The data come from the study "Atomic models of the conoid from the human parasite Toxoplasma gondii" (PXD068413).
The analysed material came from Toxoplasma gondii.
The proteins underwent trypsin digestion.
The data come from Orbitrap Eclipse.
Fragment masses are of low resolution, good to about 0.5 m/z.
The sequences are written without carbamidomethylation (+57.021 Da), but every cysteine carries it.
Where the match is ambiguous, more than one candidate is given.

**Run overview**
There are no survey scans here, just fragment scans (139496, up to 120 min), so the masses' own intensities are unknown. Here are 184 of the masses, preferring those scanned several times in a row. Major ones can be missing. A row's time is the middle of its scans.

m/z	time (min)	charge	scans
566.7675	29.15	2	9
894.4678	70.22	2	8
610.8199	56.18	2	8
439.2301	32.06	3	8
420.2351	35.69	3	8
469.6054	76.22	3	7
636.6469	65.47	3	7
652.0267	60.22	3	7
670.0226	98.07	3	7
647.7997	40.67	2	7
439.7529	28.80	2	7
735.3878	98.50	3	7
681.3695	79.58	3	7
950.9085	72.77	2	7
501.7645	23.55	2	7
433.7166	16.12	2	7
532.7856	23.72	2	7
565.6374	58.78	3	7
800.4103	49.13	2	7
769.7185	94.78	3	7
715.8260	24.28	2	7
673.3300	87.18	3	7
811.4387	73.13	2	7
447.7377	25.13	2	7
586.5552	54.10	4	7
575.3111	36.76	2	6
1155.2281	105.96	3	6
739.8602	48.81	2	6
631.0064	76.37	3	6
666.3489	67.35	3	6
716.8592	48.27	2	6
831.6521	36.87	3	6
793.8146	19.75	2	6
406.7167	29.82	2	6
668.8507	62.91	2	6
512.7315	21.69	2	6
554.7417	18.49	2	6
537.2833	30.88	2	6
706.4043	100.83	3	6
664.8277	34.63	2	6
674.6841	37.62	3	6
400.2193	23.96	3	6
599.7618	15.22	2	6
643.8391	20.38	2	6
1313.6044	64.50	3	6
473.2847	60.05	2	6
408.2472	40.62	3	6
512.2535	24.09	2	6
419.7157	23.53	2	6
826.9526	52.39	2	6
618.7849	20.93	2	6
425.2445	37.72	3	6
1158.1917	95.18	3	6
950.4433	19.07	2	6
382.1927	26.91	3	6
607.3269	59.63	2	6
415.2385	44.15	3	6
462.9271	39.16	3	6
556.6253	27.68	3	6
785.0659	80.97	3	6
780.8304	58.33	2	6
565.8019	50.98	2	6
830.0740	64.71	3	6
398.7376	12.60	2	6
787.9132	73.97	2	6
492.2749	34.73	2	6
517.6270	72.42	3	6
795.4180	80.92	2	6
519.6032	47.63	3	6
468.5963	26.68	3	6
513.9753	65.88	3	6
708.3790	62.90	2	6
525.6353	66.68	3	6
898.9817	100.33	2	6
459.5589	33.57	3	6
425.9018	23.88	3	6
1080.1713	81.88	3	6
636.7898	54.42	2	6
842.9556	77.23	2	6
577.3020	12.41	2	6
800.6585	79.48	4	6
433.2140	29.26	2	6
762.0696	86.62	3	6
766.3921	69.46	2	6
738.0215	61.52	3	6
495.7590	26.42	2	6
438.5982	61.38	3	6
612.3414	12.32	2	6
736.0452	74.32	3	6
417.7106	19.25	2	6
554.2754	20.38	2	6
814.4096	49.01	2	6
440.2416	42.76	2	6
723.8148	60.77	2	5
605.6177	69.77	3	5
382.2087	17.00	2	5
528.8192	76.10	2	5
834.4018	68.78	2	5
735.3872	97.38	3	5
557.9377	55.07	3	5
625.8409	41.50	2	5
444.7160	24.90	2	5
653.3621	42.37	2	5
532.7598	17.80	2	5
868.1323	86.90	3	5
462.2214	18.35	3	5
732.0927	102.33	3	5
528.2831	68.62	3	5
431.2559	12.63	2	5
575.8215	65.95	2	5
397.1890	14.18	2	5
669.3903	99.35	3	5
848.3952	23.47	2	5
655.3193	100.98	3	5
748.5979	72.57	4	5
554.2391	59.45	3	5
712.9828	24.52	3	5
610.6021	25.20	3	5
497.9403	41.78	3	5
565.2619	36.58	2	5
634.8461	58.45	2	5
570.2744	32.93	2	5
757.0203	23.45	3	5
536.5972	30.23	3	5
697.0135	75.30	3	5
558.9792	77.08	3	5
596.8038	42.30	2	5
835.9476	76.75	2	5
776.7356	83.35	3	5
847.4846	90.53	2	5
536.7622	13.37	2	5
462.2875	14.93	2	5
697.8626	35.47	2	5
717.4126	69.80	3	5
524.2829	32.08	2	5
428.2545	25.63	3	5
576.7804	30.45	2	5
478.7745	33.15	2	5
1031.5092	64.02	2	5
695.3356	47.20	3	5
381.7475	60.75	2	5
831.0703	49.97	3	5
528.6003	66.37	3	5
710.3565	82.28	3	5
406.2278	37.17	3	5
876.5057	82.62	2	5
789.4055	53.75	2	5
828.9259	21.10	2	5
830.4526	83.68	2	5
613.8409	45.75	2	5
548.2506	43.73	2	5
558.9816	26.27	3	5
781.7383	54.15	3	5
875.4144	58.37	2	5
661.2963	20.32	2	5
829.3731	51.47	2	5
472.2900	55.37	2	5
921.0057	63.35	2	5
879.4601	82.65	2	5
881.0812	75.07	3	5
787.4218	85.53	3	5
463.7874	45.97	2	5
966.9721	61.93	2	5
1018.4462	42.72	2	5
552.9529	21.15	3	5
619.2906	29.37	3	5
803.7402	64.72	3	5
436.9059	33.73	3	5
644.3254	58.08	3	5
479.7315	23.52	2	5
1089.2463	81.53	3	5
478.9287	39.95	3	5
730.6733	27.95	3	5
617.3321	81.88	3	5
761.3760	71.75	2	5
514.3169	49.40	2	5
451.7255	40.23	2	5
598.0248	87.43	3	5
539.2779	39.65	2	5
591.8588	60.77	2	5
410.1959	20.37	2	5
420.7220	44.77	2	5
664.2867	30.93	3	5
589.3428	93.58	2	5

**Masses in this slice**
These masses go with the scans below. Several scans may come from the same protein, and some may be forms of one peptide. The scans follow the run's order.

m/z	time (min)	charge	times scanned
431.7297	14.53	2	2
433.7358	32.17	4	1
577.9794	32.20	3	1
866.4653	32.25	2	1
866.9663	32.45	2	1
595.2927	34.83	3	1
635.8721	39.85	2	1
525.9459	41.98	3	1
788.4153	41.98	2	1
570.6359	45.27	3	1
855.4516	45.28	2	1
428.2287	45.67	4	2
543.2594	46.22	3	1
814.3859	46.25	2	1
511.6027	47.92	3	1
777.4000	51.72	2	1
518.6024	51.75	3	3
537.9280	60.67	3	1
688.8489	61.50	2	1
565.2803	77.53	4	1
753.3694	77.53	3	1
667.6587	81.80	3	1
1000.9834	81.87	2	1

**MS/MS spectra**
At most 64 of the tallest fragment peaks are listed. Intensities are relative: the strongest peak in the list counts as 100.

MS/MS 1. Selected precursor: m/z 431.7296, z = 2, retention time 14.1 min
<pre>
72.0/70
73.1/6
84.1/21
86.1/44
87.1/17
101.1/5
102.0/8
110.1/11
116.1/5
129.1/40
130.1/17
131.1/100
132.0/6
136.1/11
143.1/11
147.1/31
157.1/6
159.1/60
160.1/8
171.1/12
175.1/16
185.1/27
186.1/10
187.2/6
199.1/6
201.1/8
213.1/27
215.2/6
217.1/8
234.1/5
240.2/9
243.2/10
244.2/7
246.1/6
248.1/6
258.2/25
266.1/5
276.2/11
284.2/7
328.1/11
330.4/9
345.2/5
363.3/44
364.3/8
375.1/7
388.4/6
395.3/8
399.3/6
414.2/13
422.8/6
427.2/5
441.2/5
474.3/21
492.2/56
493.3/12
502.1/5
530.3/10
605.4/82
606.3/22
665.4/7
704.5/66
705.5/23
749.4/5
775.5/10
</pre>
Annotation:
mz,ion
72.0,immonium V
86.1,immonium L/I
129.1,y(1)-H2O
131.1,a(2)
147.1,y(1)
159.1,b(2)
240.2,b(3)-H2O
258.2,b(3)
276.2,y(2)
345.2,y(3)-H2O
363.3,y(3)
364.3,y(3) 13C
388.4,y(7)++
422.8,precursor-H2O++
474.3,y(4)-H2O
492.2,y(4)
493.3,y(4) 13C
605.4,y(5)
606.3,y(5) 13C
704.5,y(6)
705.5,y(6) 13C
775.5,y(7)
Top hit: SAVLESEK
Assignment confidence: 0.99
Alternative assignments: n/a
Protein: Uncharacterized protein (TGRH88_028020, A0A7J6K6Q1)

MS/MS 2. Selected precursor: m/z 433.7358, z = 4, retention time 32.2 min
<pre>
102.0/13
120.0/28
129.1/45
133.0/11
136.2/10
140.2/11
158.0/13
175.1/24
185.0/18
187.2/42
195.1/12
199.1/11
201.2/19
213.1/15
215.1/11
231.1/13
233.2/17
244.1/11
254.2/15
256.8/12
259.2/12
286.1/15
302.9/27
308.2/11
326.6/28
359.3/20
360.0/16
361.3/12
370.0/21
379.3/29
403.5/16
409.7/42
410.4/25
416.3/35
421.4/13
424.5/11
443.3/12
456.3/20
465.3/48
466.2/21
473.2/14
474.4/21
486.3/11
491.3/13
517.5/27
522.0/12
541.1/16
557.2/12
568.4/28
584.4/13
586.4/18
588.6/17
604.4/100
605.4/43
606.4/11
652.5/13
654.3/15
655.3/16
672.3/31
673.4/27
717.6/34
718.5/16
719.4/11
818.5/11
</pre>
Annotation:
mz,ion
175.1,y(1)
302.9,y(5)++
409.7,y(7)++
416.3,y(3)
443.3,b(4)
465.3,y(8)-H2O++
474.4,y(8)++
517.5,y(4)
557.2,b(5)
586.4,y(5)-H2O
588.6,y(10)++
604.4,y(5)
605.4,y(5) 13C
655.3,b(6)-NH3
672.3,b(6)
717.6,y(6)
718.5,y(6) 13C
818.5,y(7)
Top hit: AKDQNDLETLSTLKR
Assignment confidence: 0.99
Alternative assignments: n/a
Protein: Uncharacterized protein (TGRH88_028020, A0A7J6K6Q1)

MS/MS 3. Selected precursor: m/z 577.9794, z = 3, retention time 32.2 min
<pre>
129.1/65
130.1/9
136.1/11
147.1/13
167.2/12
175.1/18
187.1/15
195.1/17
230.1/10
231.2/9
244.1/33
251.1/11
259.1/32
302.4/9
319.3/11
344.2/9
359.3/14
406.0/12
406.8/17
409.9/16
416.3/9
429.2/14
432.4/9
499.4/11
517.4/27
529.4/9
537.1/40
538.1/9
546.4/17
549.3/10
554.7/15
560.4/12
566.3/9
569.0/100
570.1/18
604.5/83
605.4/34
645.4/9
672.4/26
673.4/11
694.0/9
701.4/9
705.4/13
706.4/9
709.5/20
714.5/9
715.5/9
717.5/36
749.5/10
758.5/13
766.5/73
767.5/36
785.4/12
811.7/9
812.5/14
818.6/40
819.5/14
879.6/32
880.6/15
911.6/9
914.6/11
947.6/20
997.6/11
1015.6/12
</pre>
Same neutral mass as scan 2, in a different charge state and at about the same time. Shared peaks include scan 2's b(6), y(1), y(3), y(4), y(5), y(6), y(7) and y(7)++.
Annotation:
mz,ion
175.1,y(1)
359.3,y(6)++
409.9,y(7)++
416.3,y(3)
499.4,y(4)-H2O or b(9)-H2O++
517.4,y(4)
604.5,y(5)
605.4,y(5) 13C
645.4,y(11)++
672.4,b(6)
673.4,b(6) 13C
709.5,y(12)++
715.5,b(13)++
717.5,y(6)
785.4,b(7)
818.6,y(7)
819.5,y(7) 13C
914.6,b(8)
947.6,y(8)
997.6,b(9)-H2O
1015.6,b(9)
Top hit: AKDQNDLETLSTLKR
Assignment confidence: 0.99
Alternative assignments: n/a
Protein: Uncharacterized protein (TGRH88_028020, A0A7J6K6Q1)

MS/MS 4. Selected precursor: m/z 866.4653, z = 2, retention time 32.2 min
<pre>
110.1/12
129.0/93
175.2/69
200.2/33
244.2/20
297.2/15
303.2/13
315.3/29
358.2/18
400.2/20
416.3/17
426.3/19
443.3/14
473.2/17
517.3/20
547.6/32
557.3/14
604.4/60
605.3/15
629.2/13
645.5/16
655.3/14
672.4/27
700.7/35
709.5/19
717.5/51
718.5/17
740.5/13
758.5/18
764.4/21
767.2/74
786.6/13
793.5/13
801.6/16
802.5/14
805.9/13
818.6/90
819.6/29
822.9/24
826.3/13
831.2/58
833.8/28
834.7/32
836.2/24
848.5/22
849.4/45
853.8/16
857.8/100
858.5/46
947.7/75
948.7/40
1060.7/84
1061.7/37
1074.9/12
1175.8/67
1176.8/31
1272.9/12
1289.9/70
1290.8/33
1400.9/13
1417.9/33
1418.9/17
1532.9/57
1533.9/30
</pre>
Same neutral mass as scan 3, in a different charge state and at about the same time. The peaks in common include scan 3's y(3), y(4), y(5), y(6), y(7), y(8), y(11)++ and y(12)++.
Annotation:
mz,ion
175.2,y(1)
200.2,b(2)
297.2,b(3)-H2O
303.2,y(2)
315.3,b(3)
416.3,y(3)
426.3,b(4)-NH3
443.3,b(4)
517.3,y(4)
557.3,b(5)
604.4,y(5)
605.3,y(5) 13C
645.5,y(11)++
655.3,b(6)-NH3
672.4,b(6)
709.5,y(12)++
717.5,y(6)
718.5,y(6) 13C
767.2,y(13)++
801.6,y(7)-NH3
818.6,y(7)
819.6,y(7) 13C
831.2,y(14)++
857.8,precursor-H2O++
947.7,y(8)
948.7,y(8) 13C
1060.7,y(9)
1061.7,y(9) 13C
1175.8,y(10)
1176.8,y(10) 13C
1289.9,y(11)
1290.8,y(11) 13C
1400.9,y(12)-NH3
1417.9,y(12)
1418.9,y(12) 13C
1532.9,y(13)
1533.9,y(13) 13C
Top hit: AKDQNDLETLSTLKR
Assignment confidence: 0.99
Alternative assignments: n/a
Protein: Uncharacterized protein (TGRH88_028020, A0A7J6K6Q1)

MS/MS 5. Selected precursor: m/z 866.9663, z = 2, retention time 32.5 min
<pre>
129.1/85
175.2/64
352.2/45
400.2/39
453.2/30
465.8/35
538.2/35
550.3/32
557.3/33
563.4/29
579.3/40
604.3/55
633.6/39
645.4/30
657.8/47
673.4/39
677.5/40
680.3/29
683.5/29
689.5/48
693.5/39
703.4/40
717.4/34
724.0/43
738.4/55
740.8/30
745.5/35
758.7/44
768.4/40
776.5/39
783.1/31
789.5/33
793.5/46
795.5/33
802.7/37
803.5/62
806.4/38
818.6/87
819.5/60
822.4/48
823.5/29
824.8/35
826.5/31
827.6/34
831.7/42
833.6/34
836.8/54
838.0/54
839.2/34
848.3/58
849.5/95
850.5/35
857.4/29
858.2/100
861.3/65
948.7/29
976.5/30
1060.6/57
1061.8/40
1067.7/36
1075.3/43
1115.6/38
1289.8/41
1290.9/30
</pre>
Annotation:
mz,ion
175.2,y(1)
557.3,b(5)
604.3,y(5)
645.4,y(11)++
717.4,y(6)
818.6,y(7)
857.4,precursor-H2O++
1060.6,y(9)
1289.8,y(11)
1290.9,y(11) 13C
Top hit: AKDQNDLETLSTLKR at M+1
Assignment confidence: 0.95
Alternative assignments: n/a
Protein: Uncharacterized protein (TGRH88_028020, A0A7J6K6Q1)

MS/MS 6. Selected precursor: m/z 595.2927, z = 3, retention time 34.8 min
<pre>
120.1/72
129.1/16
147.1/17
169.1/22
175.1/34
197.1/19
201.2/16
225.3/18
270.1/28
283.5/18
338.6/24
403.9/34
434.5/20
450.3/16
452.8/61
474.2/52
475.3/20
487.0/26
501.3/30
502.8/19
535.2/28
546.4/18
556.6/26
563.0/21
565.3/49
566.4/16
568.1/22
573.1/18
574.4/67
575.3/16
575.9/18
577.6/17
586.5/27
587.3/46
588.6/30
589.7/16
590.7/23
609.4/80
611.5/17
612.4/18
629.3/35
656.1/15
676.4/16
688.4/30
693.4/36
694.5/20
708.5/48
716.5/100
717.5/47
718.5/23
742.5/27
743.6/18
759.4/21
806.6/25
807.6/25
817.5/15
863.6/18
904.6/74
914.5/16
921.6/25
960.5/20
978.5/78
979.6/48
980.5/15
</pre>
Annotation:
mz,ion
120.1,immonium F
129.1,a(1)
175.1,y(1)
403.9,y(6)++
450.3,y(3)
474.2,b(4)
475.3,b(4) 13C
546.4,b(9)++
565.3,y(4)
566.4,y(4) 13C
587.3,b(5)
656.1,y(10)++
688.4,a(6)
693.4,y(5)
694.5,y(5) 13C
716.5,b(6)
717.5,b(6) 13C
806.6,y(6)
863.6,b(7)
921.6,y(7)
960.5,b(8)-H2O
978.5,b(8)
979.6,b(8) 13C
Top hit: RSTELEFDLQDM[Oxidation]KR
Assignment confidence: 0.99
Alternative assignments: n/a
Protein: Uncharacterized protein (TGRH88_028020, A0A7J6K6Q1)

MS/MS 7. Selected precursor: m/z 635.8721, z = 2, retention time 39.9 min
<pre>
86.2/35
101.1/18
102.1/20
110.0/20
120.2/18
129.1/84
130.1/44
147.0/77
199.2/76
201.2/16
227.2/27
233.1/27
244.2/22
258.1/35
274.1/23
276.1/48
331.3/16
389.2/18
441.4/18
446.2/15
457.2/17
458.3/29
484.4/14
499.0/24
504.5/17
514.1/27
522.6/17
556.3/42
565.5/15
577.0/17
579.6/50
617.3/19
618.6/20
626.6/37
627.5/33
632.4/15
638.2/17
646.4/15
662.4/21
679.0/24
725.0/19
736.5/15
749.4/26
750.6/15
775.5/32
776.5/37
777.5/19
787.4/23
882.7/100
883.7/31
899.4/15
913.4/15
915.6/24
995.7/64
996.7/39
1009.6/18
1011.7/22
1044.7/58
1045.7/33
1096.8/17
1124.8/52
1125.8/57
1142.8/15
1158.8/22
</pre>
Annotation:
mz,ion
129.1,y(1)-H2O
147.0,y(1)
199.2,a(2)
227.2,b(2)
276.1,y(2)
389.2,y(3)
441.4,a(4)
458.3,y(7)++
579.6,y(9)++
626.6,precursor-H2O++
646.4,y(5)
736.5,b(6)-NH3
882.7,b(7)
883.7,b(7) 13C
915.6,y(7)
995.7,b(8)
996.7,b(8) 13C
1044.7,y(8)
1045.7,y(8) 13C
1124.8,b(9)
Top hit: LLELRQEIEK
Assignment confidence: 0.99
Alternative assignments: n/a
Protein: Uncharacterized protein (TGRH88_028020, A0A7J6K6Q1)

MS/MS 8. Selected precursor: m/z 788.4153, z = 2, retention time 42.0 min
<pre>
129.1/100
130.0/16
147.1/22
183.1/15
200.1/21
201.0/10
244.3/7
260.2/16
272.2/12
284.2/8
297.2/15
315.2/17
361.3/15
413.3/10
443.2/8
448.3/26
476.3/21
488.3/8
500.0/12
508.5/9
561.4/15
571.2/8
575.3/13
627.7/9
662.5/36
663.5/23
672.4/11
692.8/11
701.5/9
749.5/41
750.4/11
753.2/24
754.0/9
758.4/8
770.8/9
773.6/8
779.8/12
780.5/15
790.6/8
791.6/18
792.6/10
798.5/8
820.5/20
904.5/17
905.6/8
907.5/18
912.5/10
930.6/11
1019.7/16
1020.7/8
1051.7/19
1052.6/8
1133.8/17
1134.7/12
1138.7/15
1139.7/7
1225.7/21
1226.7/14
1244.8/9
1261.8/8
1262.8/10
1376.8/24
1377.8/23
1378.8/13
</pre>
Against scan 2, this peptide measures about 156.10 Da lighter. Shared peaks include scan 2's b(4) and b(6). Moved by the same mass: scan 2's y(3) to 260.2 (y(2) here), y(4) to 361.3 (y(3) here), y(5) to 448.3 (y(4) here), y(6) to 561.4 (y(5) here), y(7) to 662.5 (y(6) here).
Annotation:
mz,ion
129.1,y(1)-H2O
147.1,y(1)
183.1,b(2)-NH3
200.1,b(2)
260.2,y(2)
297.2,b(3)-H2O
315.2,b(3)
361.3,y(3)
443.2,b(4)
448.3,y(4)
508.5,b(9)++
561.4,y(5)
662.5,y(6)
672.4,b(6)
753.2,y(13)++
773.6,y(7)-H2O
791.6,y(7)
792.6,y(7) 13C
904.5,y(8)
905.6,y(8) 13C
1019.7,y(9)
1020.7,y(9) 13C
1133.8,y(10)
1134.7,y(10) 13C
1261.8,y(11)
1376.8,y(12)
1377.8,y(12) 13C
Top hit: AKDQNDLETLSTLK
Assignment confidence: 0.99
Alternative assignments: n/a
Protein: Uncharacterized protein (TGRH88_028020, A0A7J6K6Q1)

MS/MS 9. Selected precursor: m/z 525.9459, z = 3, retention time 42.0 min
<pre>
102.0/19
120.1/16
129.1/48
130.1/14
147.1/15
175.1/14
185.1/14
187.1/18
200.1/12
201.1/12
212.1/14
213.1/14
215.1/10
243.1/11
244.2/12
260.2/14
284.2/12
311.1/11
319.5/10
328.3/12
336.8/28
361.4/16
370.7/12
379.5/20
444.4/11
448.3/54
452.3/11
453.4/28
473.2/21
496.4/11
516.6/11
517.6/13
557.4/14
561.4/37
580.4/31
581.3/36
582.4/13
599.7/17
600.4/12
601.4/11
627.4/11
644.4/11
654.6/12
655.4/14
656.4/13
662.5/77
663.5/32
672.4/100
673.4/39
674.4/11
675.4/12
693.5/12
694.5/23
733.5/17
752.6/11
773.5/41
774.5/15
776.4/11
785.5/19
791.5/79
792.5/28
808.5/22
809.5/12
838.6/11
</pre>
Same neutral mass as scan 8, at another charge and at about the same time. Recurring here: scan 8's b(6), y(1), y(2), y(3), y(4), y(5), y(6) and y(7).
Annotation:
mz,ion
129.1,y(1)-H2O
147.1,y(1)
200.1,b(2)
260.2,y(2)
336.8,b(6)++
361.4,y(3)
448.3,y(4)
557.4,b(5)
561.4,y(5)
655.4,b(6)-NH3
662.5,y(6)
663.5,y(6) 13C
672.4,b(6)
673.4,b(6) 13C
785.5,b(7)
791.5,y(7)
792.5,y(7) 13C
Top hit: AKDQNDLETLSTLK
Assignment confidence: 0.99
Alternative assignments: n/a
Protein: Uncharacterized protein (TGRH88_028020, A0A7J6K6Q1)

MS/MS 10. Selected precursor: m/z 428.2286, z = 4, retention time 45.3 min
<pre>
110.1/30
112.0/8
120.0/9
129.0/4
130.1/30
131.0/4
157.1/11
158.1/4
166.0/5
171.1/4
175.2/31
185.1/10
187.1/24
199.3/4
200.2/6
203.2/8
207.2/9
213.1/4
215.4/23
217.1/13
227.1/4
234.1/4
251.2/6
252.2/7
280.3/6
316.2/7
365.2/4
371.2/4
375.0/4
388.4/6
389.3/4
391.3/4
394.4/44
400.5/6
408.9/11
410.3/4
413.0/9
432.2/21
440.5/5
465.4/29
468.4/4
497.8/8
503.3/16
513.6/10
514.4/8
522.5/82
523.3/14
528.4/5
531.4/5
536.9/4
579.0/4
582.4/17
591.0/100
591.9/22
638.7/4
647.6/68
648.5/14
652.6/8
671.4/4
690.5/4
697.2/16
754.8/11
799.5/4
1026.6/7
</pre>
Annotation:
mz,ion
110.1,immonium H
157.1,y(1)-H2O
175.2,y(1)
185.1,b(2)-H2O
203.2,b(2)
280.3,y(4)++
391.3,b(7)++
394.4,y(9)+++
408.9,y(6)++
432.2,y(10)+++
465.4,y(7)++
522.5,y(8)++
591.0,y(9)++
647.6,y(10)++
671.4,y(5)-NH3
690.5,b(12)++
697.2,y(11)++
754.8,y(12)++
799.5,y(6)-NH3
Top hit: TTDVIHNLQEEVRR
Assignment confidence: 0.99
Alternative assignments: n/a
Protein: Uncharacterized protein (TGRH88_028020, A0A7J6K6Q1)

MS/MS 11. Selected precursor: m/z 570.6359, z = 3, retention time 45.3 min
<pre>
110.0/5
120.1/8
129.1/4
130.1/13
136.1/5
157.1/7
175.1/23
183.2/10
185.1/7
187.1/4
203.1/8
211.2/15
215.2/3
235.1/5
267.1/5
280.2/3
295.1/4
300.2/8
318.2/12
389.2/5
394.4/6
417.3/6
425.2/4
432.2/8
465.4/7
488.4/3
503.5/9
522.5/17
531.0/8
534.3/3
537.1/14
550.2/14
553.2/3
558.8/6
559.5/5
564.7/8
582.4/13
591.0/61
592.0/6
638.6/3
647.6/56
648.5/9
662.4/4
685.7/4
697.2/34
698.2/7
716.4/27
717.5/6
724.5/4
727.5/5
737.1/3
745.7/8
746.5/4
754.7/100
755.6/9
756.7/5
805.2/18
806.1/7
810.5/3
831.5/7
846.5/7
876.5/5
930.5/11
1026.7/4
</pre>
The same neutral mass as scan 10, at another charge and at about the same time. Shared peaks include that scan's b(2), y(1), y(8)++, y(9)++, y(10)++, y(11)++ and y(12)++.
Annotation:
mz,ion
110.0,immonium H
175.1,y(1)
185.1,b(2)-H2O
203.1,b(2)
300.2,b(3)-H2O
318.2,b(3)
417.3,b(4)
522.5,y(8)++
537.1,y(13)+++
559.5,y(4)
591.0,y(9)++
647.6,y(10)++
697.2,y(11)++
754.7,y(12)++
805.2,y(13)++
876.5,b(8)-H2O
Top hit: TTDVIHNLQEEVRR
Assignment confidence: 0.99
Alternative assignments: n/a
Protein: Uncharacterized protein (TGRH88_028020, A0A7J6K6Q1)

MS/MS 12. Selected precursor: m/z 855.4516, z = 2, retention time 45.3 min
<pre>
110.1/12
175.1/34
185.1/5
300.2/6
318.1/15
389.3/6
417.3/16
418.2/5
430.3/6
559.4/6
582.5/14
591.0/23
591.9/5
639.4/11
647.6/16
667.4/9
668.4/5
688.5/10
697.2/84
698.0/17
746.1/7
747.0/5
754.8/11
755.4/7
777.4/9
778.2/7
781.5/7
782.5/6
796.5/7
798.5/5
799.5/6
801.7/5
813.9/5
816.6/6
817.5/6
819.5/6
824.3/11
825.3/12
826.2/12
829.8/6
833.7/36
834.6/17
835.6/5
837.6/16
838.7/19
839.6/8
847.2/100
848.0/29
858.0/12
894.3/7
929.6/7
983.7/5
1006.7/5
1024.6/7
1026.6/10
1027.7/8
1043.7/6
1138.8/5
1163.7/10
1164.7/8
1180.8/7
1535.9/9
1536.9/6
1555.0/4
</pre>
Same neutral mass as scan 11, in a different charge state and at about the same time. The peaks in common include scan 11's b(3), b(4), y(4), y(9)++, y(10)++, y(11)++ and y(12)++.
Annotation:
mz,ion
110.1,immonium H
175.1,a(2) or y(1)
185.1,b(2)-H2O
300.2,b(3)-H2O
318.1,b(3)
389.3,a(4)
417.3,b(4)
418.2,b(4) 13C
430.3,y(3)
559.4,y(4)
591.0,y(9)++
639.4,a(6)
647.6,y(10)++
667.4,b(6)
668.4,b(6) 13C
688.5,y(5)
697.2,y(11)++
754.8,y(12)++
781.5,b(7)
798.5,y(6)-H2O
799.5,y(6)-NH3
816.6,y(6)
929.6,y(7)
1026.6,y(8)-NH3
1043.7,y(8)
1163.7,y(9)-NH3
1164.7,y(9)-NH3 13C
1180.8,y(9)
1535.9,b(13)
1536.9,b(13) 13C
Top hit: TTDVIHNLQEEVRR
Assignment confidence: 0.99
Alternative assignments: n/a
Protein: Uncharacterized protein (TGRH88_028020, A0A7J6K6Q1)

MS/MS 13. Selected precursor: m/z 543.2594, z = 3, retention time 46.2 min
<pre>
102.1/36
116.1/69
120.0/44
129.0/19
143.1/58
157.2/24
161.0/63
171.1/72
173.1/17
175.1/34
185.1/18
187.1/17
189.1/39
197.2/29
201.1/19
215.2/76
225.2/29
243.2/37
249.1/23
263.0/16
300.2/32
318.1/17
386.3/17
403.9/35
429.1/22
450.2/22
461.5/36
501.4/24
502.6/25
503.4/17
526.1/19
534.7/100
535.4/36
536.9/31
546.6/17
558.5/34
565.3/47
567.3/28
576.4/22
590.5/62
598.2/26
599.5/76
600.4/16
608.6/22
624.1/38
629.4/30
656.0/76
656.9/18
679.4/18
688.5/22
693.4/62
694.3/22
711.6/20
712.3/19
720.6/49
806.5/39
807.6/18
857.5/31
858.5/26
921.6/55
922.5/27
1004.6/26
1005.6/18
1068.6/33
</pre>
Relative to scan 6, the neutral mass is about 156.10 Da lighter. The peaks in common include that scan's y(1), y(3), y(4), y(5), y(6), y(6)++, y(7) and y(10)++. Moved by the same mass: scan 6's b(4) to 318.1 (b(3) here).
Annotation:
mz,ion
120.0,immonium F
157.2,y(1)-H2O
171.1,b(2)-H2O
175.1,y(1)
189.1,b(2)
300.2,b(3)-H2O
318.1,b(3)
403.9,y(6)++
450.2,y(3)
461.5,y(7)++
534.7,y(8)++
565.3,y(4)
599.5,y(9)++
656.0,y(10)++
693.4,y(5)
694.3,y(5) 13C
711.6,y(11)-H2O++
720.6,y(11)++
806.5,y(6)
807.6,y(6) 13C
921.6,y(7)
922.5,y(7) 13C
1068.6,y(8)
Top hit: STELEFDLQDM[Oxidation]KR
Assignment confidence: 0.99
Alternative assignments: n/a
Protein: Uncharacterized protein (TGRH88_028020, A0A7J6K6Q1)

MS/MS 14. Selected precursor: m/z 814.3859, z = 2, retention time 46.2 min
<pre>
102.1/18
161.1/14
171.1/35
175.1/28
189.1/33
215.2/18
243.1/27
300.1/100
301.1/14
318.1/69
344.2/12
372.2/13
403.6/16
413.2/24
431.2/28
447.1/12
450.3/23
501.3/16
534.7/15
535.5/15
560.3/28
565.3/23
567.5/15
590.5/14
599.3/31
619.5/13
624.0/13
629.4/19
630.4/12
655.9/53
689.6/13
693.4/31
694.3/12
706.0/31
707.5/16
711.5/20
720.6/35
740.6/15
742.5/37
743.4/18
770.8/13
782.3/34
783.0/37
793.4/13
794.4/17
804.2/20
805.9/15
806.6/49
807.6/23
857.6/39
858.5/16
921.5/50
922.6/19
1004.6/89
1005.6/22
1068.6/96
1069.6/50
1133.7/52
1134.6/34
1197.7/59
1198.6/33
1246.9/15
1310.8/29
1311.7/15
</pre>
The same neutral mass as scan 13, in a different charge state and at about the same time. Recurring here: that scan's y(4), y(5), y(6), y(7), y(8), y(9)++, y(10)++ and y(11)++.
Annotation:
mz,ion
161.1,a(2)
171.1,b(2)-H2O
175.1,y(1)
189.1,b(2)
300.1,b(3)-H2O
318.1,b(3)
413.2,b(4)-H2O
431.2,b(4)
450.3,y(3)
560.3,b(5)
565.3,y(4)
599.3,y(9)++
655.9,y(10)++
693.4,y(5)
694.3,y(5) 13C
707.5,b(6)
720.6,y(11)++
794.4,a(7)
806.6,y(6)
807.6,y(6) 13C
921.5,y(7)
922.6,y(7) 13C
1068.6,y(8)
1069.6,y(8) 13C
1197.7,y(9)
1198.6,y(9) 13C
1310.8,y(10)
1311.7,y(10) 13C
Top hit: STELEFDLQDM[Oxidation]KR
Assignment confidence: 0.99
Alternative assignments: n/a
Protein: Uncharacterized protein (TGRH88_028020, A0A7J6K6Q1)

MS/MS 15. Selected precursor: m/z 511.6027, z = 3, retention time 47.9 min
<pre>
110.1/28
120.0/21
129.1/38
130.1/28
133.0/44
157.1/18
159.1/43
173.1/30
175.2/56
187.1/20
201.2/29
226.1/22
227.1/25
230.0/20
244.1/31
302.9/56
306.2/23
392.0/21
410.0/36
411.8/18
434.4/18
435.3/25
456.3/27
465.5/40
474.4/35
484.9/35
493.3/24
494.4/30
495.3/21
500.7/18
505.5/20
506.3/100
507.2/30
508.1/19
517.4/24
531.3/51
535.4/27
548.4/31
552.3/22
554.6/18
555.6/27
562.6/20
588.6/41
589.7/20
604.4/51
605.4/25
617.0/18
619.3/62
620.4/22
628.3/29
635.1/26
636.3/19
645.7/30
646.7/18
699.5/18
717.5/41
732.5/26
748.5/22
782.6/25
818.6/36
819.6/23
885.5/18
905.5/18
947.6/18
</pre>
Against scan 2, this peptide measures about 199.13 Da lighter. Recurring here: scan 2's y(4), y(5), y(5)++, y(6), y(7), y(7)++, y(8)++ and y(10)++. Shifted by that mass: scan 2's b(4) to 244.1 (b(2) here).
Annotation:
mz,ion
175.2,y(1)
226.1,b(2)-H2O
227.1,b(2)-NH3
244.1,b(2)
302.9,y(5)++
410.0,y(7)++
465.5,b(8)++
474.4,y(8)++
517.4,y(4)
531.3,y(9)++
588.6,y(10)++
604.4,y(5)
605.4,y(5) 13C
645.7,y(11)++
699.5,y(6)-H2O
717.5,y(6)
818.6,y(7)
819.6,y(7) 13C
947.6,y(8)
Top hit: DQNDLETLSTLKR
Assignment confidence: 0.99
Alternative assignments: n/a
Protein: Uncharacterized protein (TGRH88_028020, A0A7J6K6Q1)

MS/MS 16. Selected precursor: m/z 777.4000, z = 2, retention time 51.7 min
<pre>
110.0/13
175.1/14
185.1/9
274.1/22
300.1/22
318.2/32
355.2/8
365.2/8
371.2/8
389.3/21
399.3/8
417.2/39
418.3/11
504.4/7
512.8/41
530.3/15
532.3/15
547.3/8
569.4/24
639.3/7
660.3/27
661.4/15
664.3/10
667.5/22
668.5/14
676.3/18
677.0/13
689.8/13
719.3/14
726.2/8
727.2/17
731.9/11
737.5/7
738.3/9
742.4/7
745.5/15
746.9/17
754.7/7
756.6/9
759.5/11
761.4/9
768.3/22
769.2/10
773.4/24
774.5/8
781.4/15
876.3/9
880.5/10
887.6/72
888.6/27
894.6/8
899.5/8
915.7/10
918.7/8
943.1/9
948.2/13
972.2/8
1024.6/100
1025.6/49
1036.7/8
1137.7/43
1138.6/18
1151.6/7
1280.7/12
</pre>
Against scan 10, this peptide measures about 156.10 Da lighter. Moved by the same mass, divided by the ion's charge: scan 10's y(9)++ to 512.8 (y(8)++ here), y(10)++ to 569.4 (y(9)++ here), y(12)++ to 676.3 (y(11)++ here).
Annotation:
mz,ion
110.0,immonium H
175.1,y(1) or a(2)
185.1,b(2)-H2O
274.1,y(2)
300.1,b(3)-H2O
318.2,b(3)
389.3,a(4)
399.3,b(4)-H2O
417.2,b(4)
418.3,b(4) 13C
512.8,y(8)++
530.3,b(5)
532.3,y(4)
569.4,y(9)++
639.3,a(6)
660.3,y(5)
661.4,y(5) 13C
667.5,b(6) or y(11)-H2O++
676.3,y(11)++
727.2,y(12)++
768.3,precursor-H2O++
773.4,y(6)
774.5,y(6) 13C
781.4,b(7)
887.6,y(7)
888.6,y(7) 13C
894.6,b(8)
1024.6,y(8)
1025.6,y(8) 13C
1137.7,y(9)
1138.6,y(9) 13C
1151.6,b(10)
1280.7,b(11)
Top hit: TTDVIHNLQEEVR
Assignment confidence: 0.99
Alternative assignments: n/a
Protein: Uncharacterized protein (TGRH88_028020, A0A7J6K6Q1)

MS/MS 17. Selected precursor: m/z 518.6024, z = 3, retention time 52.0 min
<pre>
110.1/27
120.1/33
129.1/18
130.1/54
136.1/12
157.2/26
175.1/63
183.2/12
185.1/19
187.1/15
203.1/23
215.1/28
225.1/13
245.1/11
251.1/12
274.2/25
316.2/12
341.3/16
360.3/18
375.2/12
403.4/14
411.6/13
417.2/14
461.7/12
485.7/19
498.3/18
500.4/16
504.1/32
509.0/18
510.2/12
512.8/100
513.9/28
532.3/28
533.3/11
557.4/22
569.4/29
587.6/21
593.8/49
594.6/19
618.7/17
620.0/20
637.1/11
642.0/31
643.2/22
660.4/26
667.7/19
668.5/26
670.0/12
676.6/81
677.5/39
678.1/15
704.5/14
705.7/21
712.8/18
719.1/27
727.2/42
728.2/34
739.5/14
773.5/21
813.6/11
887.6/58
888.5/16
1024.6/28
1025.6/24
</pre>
The same neutral mass as scan 16, at another charge and at about the same time. Recurring here: that scan's y(4), y(5), y(6), y(7), y(8), y(9)++, y(11)++ and y(12)++.
Annotation:
mz,ion
110.1,immonium H
157.2,y(1)-H2O
175.1,y(1)
203.1,b(2)
274.2,y(2)
403.4,y(3)
417.2,b(4)
532.3,y(4)
533.3,y(4) 13C
569.4,y(9)++
660.4,y(5)
676.6,y(11)++
727.2,y(12)++
773.5,y(6)
887.6,y(7)
888.5,y(7) 13C
1024.6,y(8)
Top hit: TTDVIHNLQEEVR
Assignment confidence: 0.99
Alternative assignments: n/a
Protein: Uncharacterized protein (TGRH88_028020, A0A7J6K6Q1)

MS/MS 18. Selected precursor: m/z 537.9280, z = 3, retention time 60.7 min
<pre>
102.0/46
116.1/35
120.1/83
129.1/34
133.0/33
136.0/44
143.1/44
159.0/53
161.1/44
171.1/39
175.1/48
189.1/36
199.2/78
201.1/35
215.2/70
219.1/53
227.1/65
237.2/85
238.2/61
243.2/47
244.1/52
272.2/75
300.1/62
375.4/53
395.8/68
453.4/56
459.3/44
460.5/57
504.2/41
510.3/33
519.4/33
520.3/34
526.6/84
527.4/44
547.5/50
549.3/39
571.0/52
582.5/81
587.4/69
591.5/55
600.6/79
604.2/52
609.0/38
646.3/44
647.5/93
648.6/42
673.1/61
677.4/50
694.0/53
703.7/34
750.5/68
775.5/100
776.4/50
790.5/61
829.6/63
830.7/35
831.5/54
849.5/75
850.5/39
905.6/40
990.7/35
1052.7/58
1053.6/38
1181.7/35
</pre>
Compared with scan 13, this peptide measures about 15.99 Da lighter. Recurring here: scan 13's b(2) and y(1). Shifted by that mass, divided by the ion's charge: that scan's y(4) to 549.3, y(5) to 677.4, y(6) to 790.5, y(6)++ to 395.8, y(7) to 905.6.
Annotation:
mz,ion
120.1,immonium F
161.1,a(2)
175.1,y(1)
189.1,b(2)
395.8,y(6)++
453.4,y(7)++
549.3,y(4)
591.5,y(9)++
677.4,y(5)
790.5,y(6)
905.6,y(7)
1052.7,y(8)
1053.6,y(8) 13C
1181.7,y(9)
Top hit: STELEFDLQDMKR
Assignment confidence: 0.99
Alternative assignments: n/a
Protein: Uncharacterized protein (TGRH88_028020, A0A7J6K6Q1)

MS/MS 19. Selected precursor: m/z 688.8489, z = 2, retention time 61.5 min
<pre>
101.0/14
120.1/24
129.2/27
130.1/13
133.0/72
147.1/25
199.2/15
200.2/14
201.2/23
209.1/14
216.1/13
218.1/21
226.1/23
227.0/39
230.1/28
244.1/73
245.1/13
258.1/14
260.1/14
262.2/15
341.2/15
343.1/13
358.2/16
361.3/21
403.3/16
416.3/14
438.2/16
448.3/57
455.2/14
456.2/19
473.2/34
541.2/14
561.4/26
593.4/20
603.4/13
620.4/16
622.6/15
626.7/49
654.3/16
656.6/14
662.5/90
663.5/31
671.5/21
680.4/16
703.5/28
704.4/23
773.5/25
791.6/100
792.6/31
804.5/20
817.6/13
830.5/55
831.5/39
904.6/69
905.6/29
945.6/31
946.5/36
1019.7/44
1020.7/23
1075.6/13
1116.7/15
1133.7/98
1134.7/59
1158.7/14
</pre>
Against scan 15, the neutral mass is about 156.10 Da lighter. The peaks in common include scan 15's b(2). Shifted by that mass: scan 15's y(4) to 361.3 (y(3) here), y(5) to 448.3 (y(4) here), y(6) to 561.4 (y(5) here), y(7) to 662.5 (y(6) here), y(8) to 791.6 (y(7) here).
Annotation:
mz,ion
129.2,y(1)-H2O
147.1,y(1)
216.1,a(2)
226.1,b(2)-H2O
227.0,b(2)-NH3
244.1,b(2)
260.1,y(2)
341.2,b(3)-NH3
358.2,b(3)
361.3,y(3)
448.3,y(4)
455.2,b(4)-H2O
456.2,b(4)-NH3
473.2,b(4)
561.4,y(5)
662.5,y(6)
663.5,y(6) 13C
773.5,y(7)-H2O
791.6,y(7)
792.6,y(7) 13C
904.6,y(8)
905.6,y(8) 13C
1019.7,y(9)
1020.7,y(9) 13C
1133.7,y(10)
1134.7,y(10) 13C
Top hit: DQNDLETLSTLK
Assignment confidence: 0.99
Alternative assignments: n/a
Protein: Uncharacterized protein (TGRH88_028020, A0A7J6K6Q1)

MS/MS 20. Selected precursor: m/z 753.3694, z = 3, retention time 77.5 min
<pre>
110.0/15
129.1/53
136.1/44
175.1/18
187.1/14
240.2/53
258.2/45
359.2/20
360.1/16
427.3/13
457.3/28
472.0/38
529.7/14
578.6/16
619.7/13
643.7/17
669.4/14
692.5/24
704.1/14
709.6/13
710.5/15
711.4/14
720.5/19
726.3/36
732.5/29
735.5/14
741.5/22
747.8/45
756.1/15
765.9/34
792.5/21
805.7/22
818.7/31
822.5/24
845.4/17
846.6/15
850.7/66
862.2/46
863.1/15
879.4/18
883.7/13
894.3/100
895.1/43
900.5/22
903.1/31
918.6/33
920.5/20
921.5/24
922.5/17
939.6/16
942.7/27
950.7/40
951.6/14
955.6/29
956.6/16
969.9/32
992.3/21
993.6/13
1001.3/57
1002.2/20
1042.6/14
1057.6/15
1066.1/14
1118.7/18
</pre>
Annotation:
mz,ion
110.0,immonium H
175.1,y(1)
240.2,b(2)-H2O
258.2,b(2)
359.2,b(3)
472.0,y(7)++
643.7,y(10)++
692.5,y(5)
747.8,precursor-H2O+++
850.7,y(14)++
894.3,y(15)++
942.7,y(7)
950.7,y(16)++
1001.3,y(17)++
1042.6,b(18)++
1057.6,y(8)
Top hit: EKTLSGLEDEVDHLQEM[Oxidation]LR
Assignment confidence: 0.99
Alternative assignments: n/a
Protein: Uncharacterized protein (TGRH88_028020, A0A7J6K6Q1)

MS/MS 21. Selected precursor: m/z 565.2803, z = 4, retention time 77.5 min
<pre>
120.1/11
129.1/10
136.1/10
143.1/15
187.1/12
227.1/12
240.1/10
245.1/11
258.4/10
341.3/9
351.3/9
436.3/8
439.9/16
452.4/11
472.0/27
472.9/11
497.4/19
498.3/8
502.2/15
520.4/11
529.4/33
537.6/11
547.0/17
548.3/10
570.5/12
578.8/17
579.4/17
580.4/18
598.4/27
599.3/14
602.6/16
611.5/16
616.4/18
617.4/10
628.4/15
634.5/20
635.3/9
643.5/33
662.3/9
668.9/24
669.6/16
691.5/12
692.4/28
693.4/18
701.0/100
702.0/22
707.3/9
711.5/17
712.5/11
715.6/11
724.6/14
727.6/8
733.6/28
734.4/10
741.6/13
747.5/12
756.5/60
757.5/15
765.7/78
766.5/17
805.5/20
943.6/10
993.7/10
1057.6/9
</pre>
Same neutral mass as scan 20, in a different charge state and at about the same time. Recurring here: that scan's y(5), y(7)++, y(8) and y(10)++.
Annotation:
mz,ion
240.1,b(2)-H2O
341.3,b(3)-H2O
472.0,y(7)++
529.4,y(8)++
578.8,y(9)++
598.4,b(6)-H2O
616.4,b(6)
643.5,y(10)++
692.4,y(5)
701.0,y(11)++
711.5,b(7)-H2O
727.6,b(13)++
756.5,y(12)-H2O++
765.7,y(12)++
805.5,y(6)
1057.6,y(8)
Top hit: EKTLSGLEDEVDHLQEM[Oxidation]LR
Assignment confidence: 0.99
Alternative assignments: n/a
Protein: Uncharacterized protein (TGRH88_028020, A0A7J6K6Q1)

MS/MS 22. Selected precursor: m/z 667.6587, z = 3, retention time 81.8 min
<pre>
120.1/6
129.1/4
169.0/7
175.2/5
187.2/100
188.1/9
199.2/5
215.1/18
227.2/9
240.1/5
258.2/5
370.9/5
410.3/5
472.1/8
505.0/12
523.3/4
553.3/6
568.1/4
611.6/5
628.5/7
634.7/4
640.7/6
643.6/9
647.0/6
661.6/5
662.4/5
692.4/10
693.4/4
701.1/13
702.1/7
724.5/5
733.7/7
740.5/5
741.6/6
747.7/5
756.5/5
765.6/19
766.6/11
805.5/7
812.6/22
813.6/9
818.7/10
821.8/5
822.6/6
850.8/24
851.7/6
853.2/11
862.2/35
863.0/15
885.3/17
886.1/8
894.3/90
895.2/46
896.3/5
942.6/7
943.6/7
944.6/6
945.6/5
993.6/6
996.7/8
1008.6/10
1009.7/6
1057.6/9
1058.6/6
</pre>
Against scan 20, the neutral mass is about 257.13 Da lighter. Shared peaks include that scan's y(1), y(5), y(7), y(8), y(10)++, y(14)++ and y(15)++. Shifted by that mass, divided by the ion's charge: scan 20's y(16)++ to 821.8 (y(13)++ here).
Annotation:
mz,ion
175.2,y(1)
187.2,a(2)
215.1,b(2)
643.6,y(10)++
692.4,y(5)
693.4,y(5) 13C
701.1,y(11)++
765.6,y(12)++
805.5,y(6)
821.8,y(13)++
850.8,y(14)++
894.3,y(15)++
942.6,y(7)
1057.6,y(8)
1058.6,y(8) 13C
Top hit: TLSGLEDEVDHLQEM[Oxidation]LR
Assignment confidence: 0.99
Alternative assignments: n/a
Protein: Uncharacterized protein (TGRH88_028020, A0A7J6K6Q1)

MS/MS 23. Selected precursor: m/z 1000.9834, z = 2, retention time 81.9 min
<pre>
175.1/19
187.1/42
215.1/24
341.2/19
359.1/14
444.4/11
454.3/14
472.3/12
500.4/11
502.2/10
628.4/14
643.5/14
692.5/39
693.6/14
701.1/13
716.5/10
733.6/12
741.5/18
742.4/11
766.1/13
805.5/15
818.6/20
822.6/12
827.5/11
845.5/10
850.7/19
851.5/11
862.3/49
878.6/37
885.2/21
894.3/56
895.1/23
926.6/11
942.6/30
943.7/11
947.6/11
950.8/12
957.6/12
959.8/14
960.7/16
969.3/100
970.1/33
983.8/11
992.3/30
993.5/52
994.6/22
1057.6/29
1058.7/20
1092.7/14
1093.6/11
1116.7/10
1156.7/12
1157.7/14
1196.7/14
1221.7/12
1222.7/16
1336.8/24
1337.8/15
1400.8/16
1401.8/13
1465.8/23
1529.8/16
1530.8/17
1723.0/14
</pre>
Same neutral mass as scan 22, in a different charge state and at about the same time. Recurring here: scan 22's y(5), y(6), y(7), y(8), y(10)++, y(11)++, y(14)++ and y(15)++.
Annotation:
mz,ion
175.1,y(1)
187.1,a(2)
215.1,b(2)
341.2,b(4)-H2O
359.1,b(4)
444.4,a(5)
454.3,b(5)-H2O
472.3,b(5)
643.5,y(10)++
692.5,y(5)
693.6,y(5) 13C
701.1,y(11)++
716.5,b(7)
805.5,y(6)
827.5,b(8)-H2O
845.5,b(8)
850.7,y(14)++
894.3,y(15)++
926.6,b(9)-H2O
942.6,y(7)
943.7,y(7) 13C
950.8,y(16)++
992.3,precursor-H2O++
1057.6,y(8)
1058.7,y(8) 13C
1156.7,y(9)
1196.7,b(11)
1400.8,y(11)
1401.8,y(11) 13C
1529.8,y(12)
1530.8,y(12) 13C
Top hit: TLSGLEDEVDHLQEM[Oxidation]LR
Assignment confidence: 0.99
Alternative assignments: n/a
Protein: Uncharacterized protein (TGRH88_028020, A0A7J6K6Q1)

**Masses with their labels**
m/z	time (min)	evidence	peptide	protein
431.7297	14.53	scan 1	SAVLESEK	Uncharacterized protein (A0A7J6K6Q1)
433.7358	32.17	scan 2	AKDQNDLETLSTLKR	Uncharacterized protein (A0A7J6K6Q1)
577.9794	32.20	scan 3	AKDQNDLETLSTLKR	Uncharacterized protein (A0A7J6K6Q1)
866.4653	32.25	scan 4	AKDQNDLETLSTLKR	Uncharacterized protein (A0A7J6K6Q1)
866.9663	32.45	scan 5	AKDQNDLETLSTLKR at M+1	Uncharacterized protein (A0A7J6K6Q1)
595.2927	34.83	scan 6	RSTELEFDLQDM[Oxidation]KR	Uncharacterized protein (A0A7J6K6Q1)
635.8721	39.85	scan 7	LLELRQEIEK	Uncharacterized protein (A0A7J6K6Q1)
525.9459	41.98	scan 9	AKDQNDLETLSTLK	Uncharacterized protein (A0A7J6K6Q1)
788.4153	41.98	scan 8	AKDQNDLETLSTLK	Uncharacterized protein (A0A7J6K6Q1)
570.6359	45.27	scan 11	TTDVIHNLQEEVRR	Uncharacterized protein (A0A7J6K6Q1)
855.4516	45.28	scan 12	TTDVIHNLQEEVRR	Uncharacterized protein (A0A7J6K6Q1)
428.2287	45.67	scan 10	TTDVIHNLQEEVRR	Uncharacterized protein (A0A7J6K6Q1)
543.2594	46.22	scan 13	STELEFDLQDM[Oxidation]KR	Uncharacterized protein (A0A7J6K6Q1)
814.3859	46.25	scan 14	STELEFDLQDM[Oxidation]KR	Uncharacterized protein (A0A7J6K6Q1)
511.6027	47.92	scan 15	DQNDLETLSTLKR	Uncharacterized protein (A0A7J6K6Q1)
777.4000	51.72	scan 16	TTDVIHNLQEEVR	Uncharacterized protein (A0A7J6K6Q1)
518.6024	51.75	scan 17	TTDVIHNLQEEVR	Uncharacterized protein (A0A7J6K6Q1)
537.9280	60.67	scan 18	STELEFDLQDMKR	Uncharacterized protein (A0A7J6K6Q1)
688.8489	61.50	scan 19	DQNDLETLSTLK	Uncharacterized protein (A0A7J6K6Q1)
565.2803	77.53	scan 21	EKTLSGLEDEVDHLQEM[Oxidation]LR	Uncharacterized protein (A0A7J6K6Q1)
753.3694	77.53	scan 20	EKTLSGLEDEVDHLQEM[Oxidation]LR	Uncharacterized protein (A0A7J6K6Q1)
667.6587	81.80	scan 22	TLSGLEDEVDHLQEM[Oxidation]LR	Uncharacterized protein (A0A7J6K6Q1)
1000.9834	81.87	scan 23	TLSGLEDEVDHLQEM[Oxidation]LR	Uncharacterized protein (A0A7J6K6Q1)

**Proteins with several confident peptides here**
- Scans 1, 2, 3, 4, 5, 6, 7, 8, 9, 10, 11, 12, 13, 14, 15, 16, 17, 18, 19, 20, 21, 22 and 23: 12 peptides of Uncharacterized protein (TGRH88_028020, A0A7J6K6Q1). These scans cover residues 1836-1843, 1906-1915, 1959-2006 and 2025-2038 of its 2595 residues.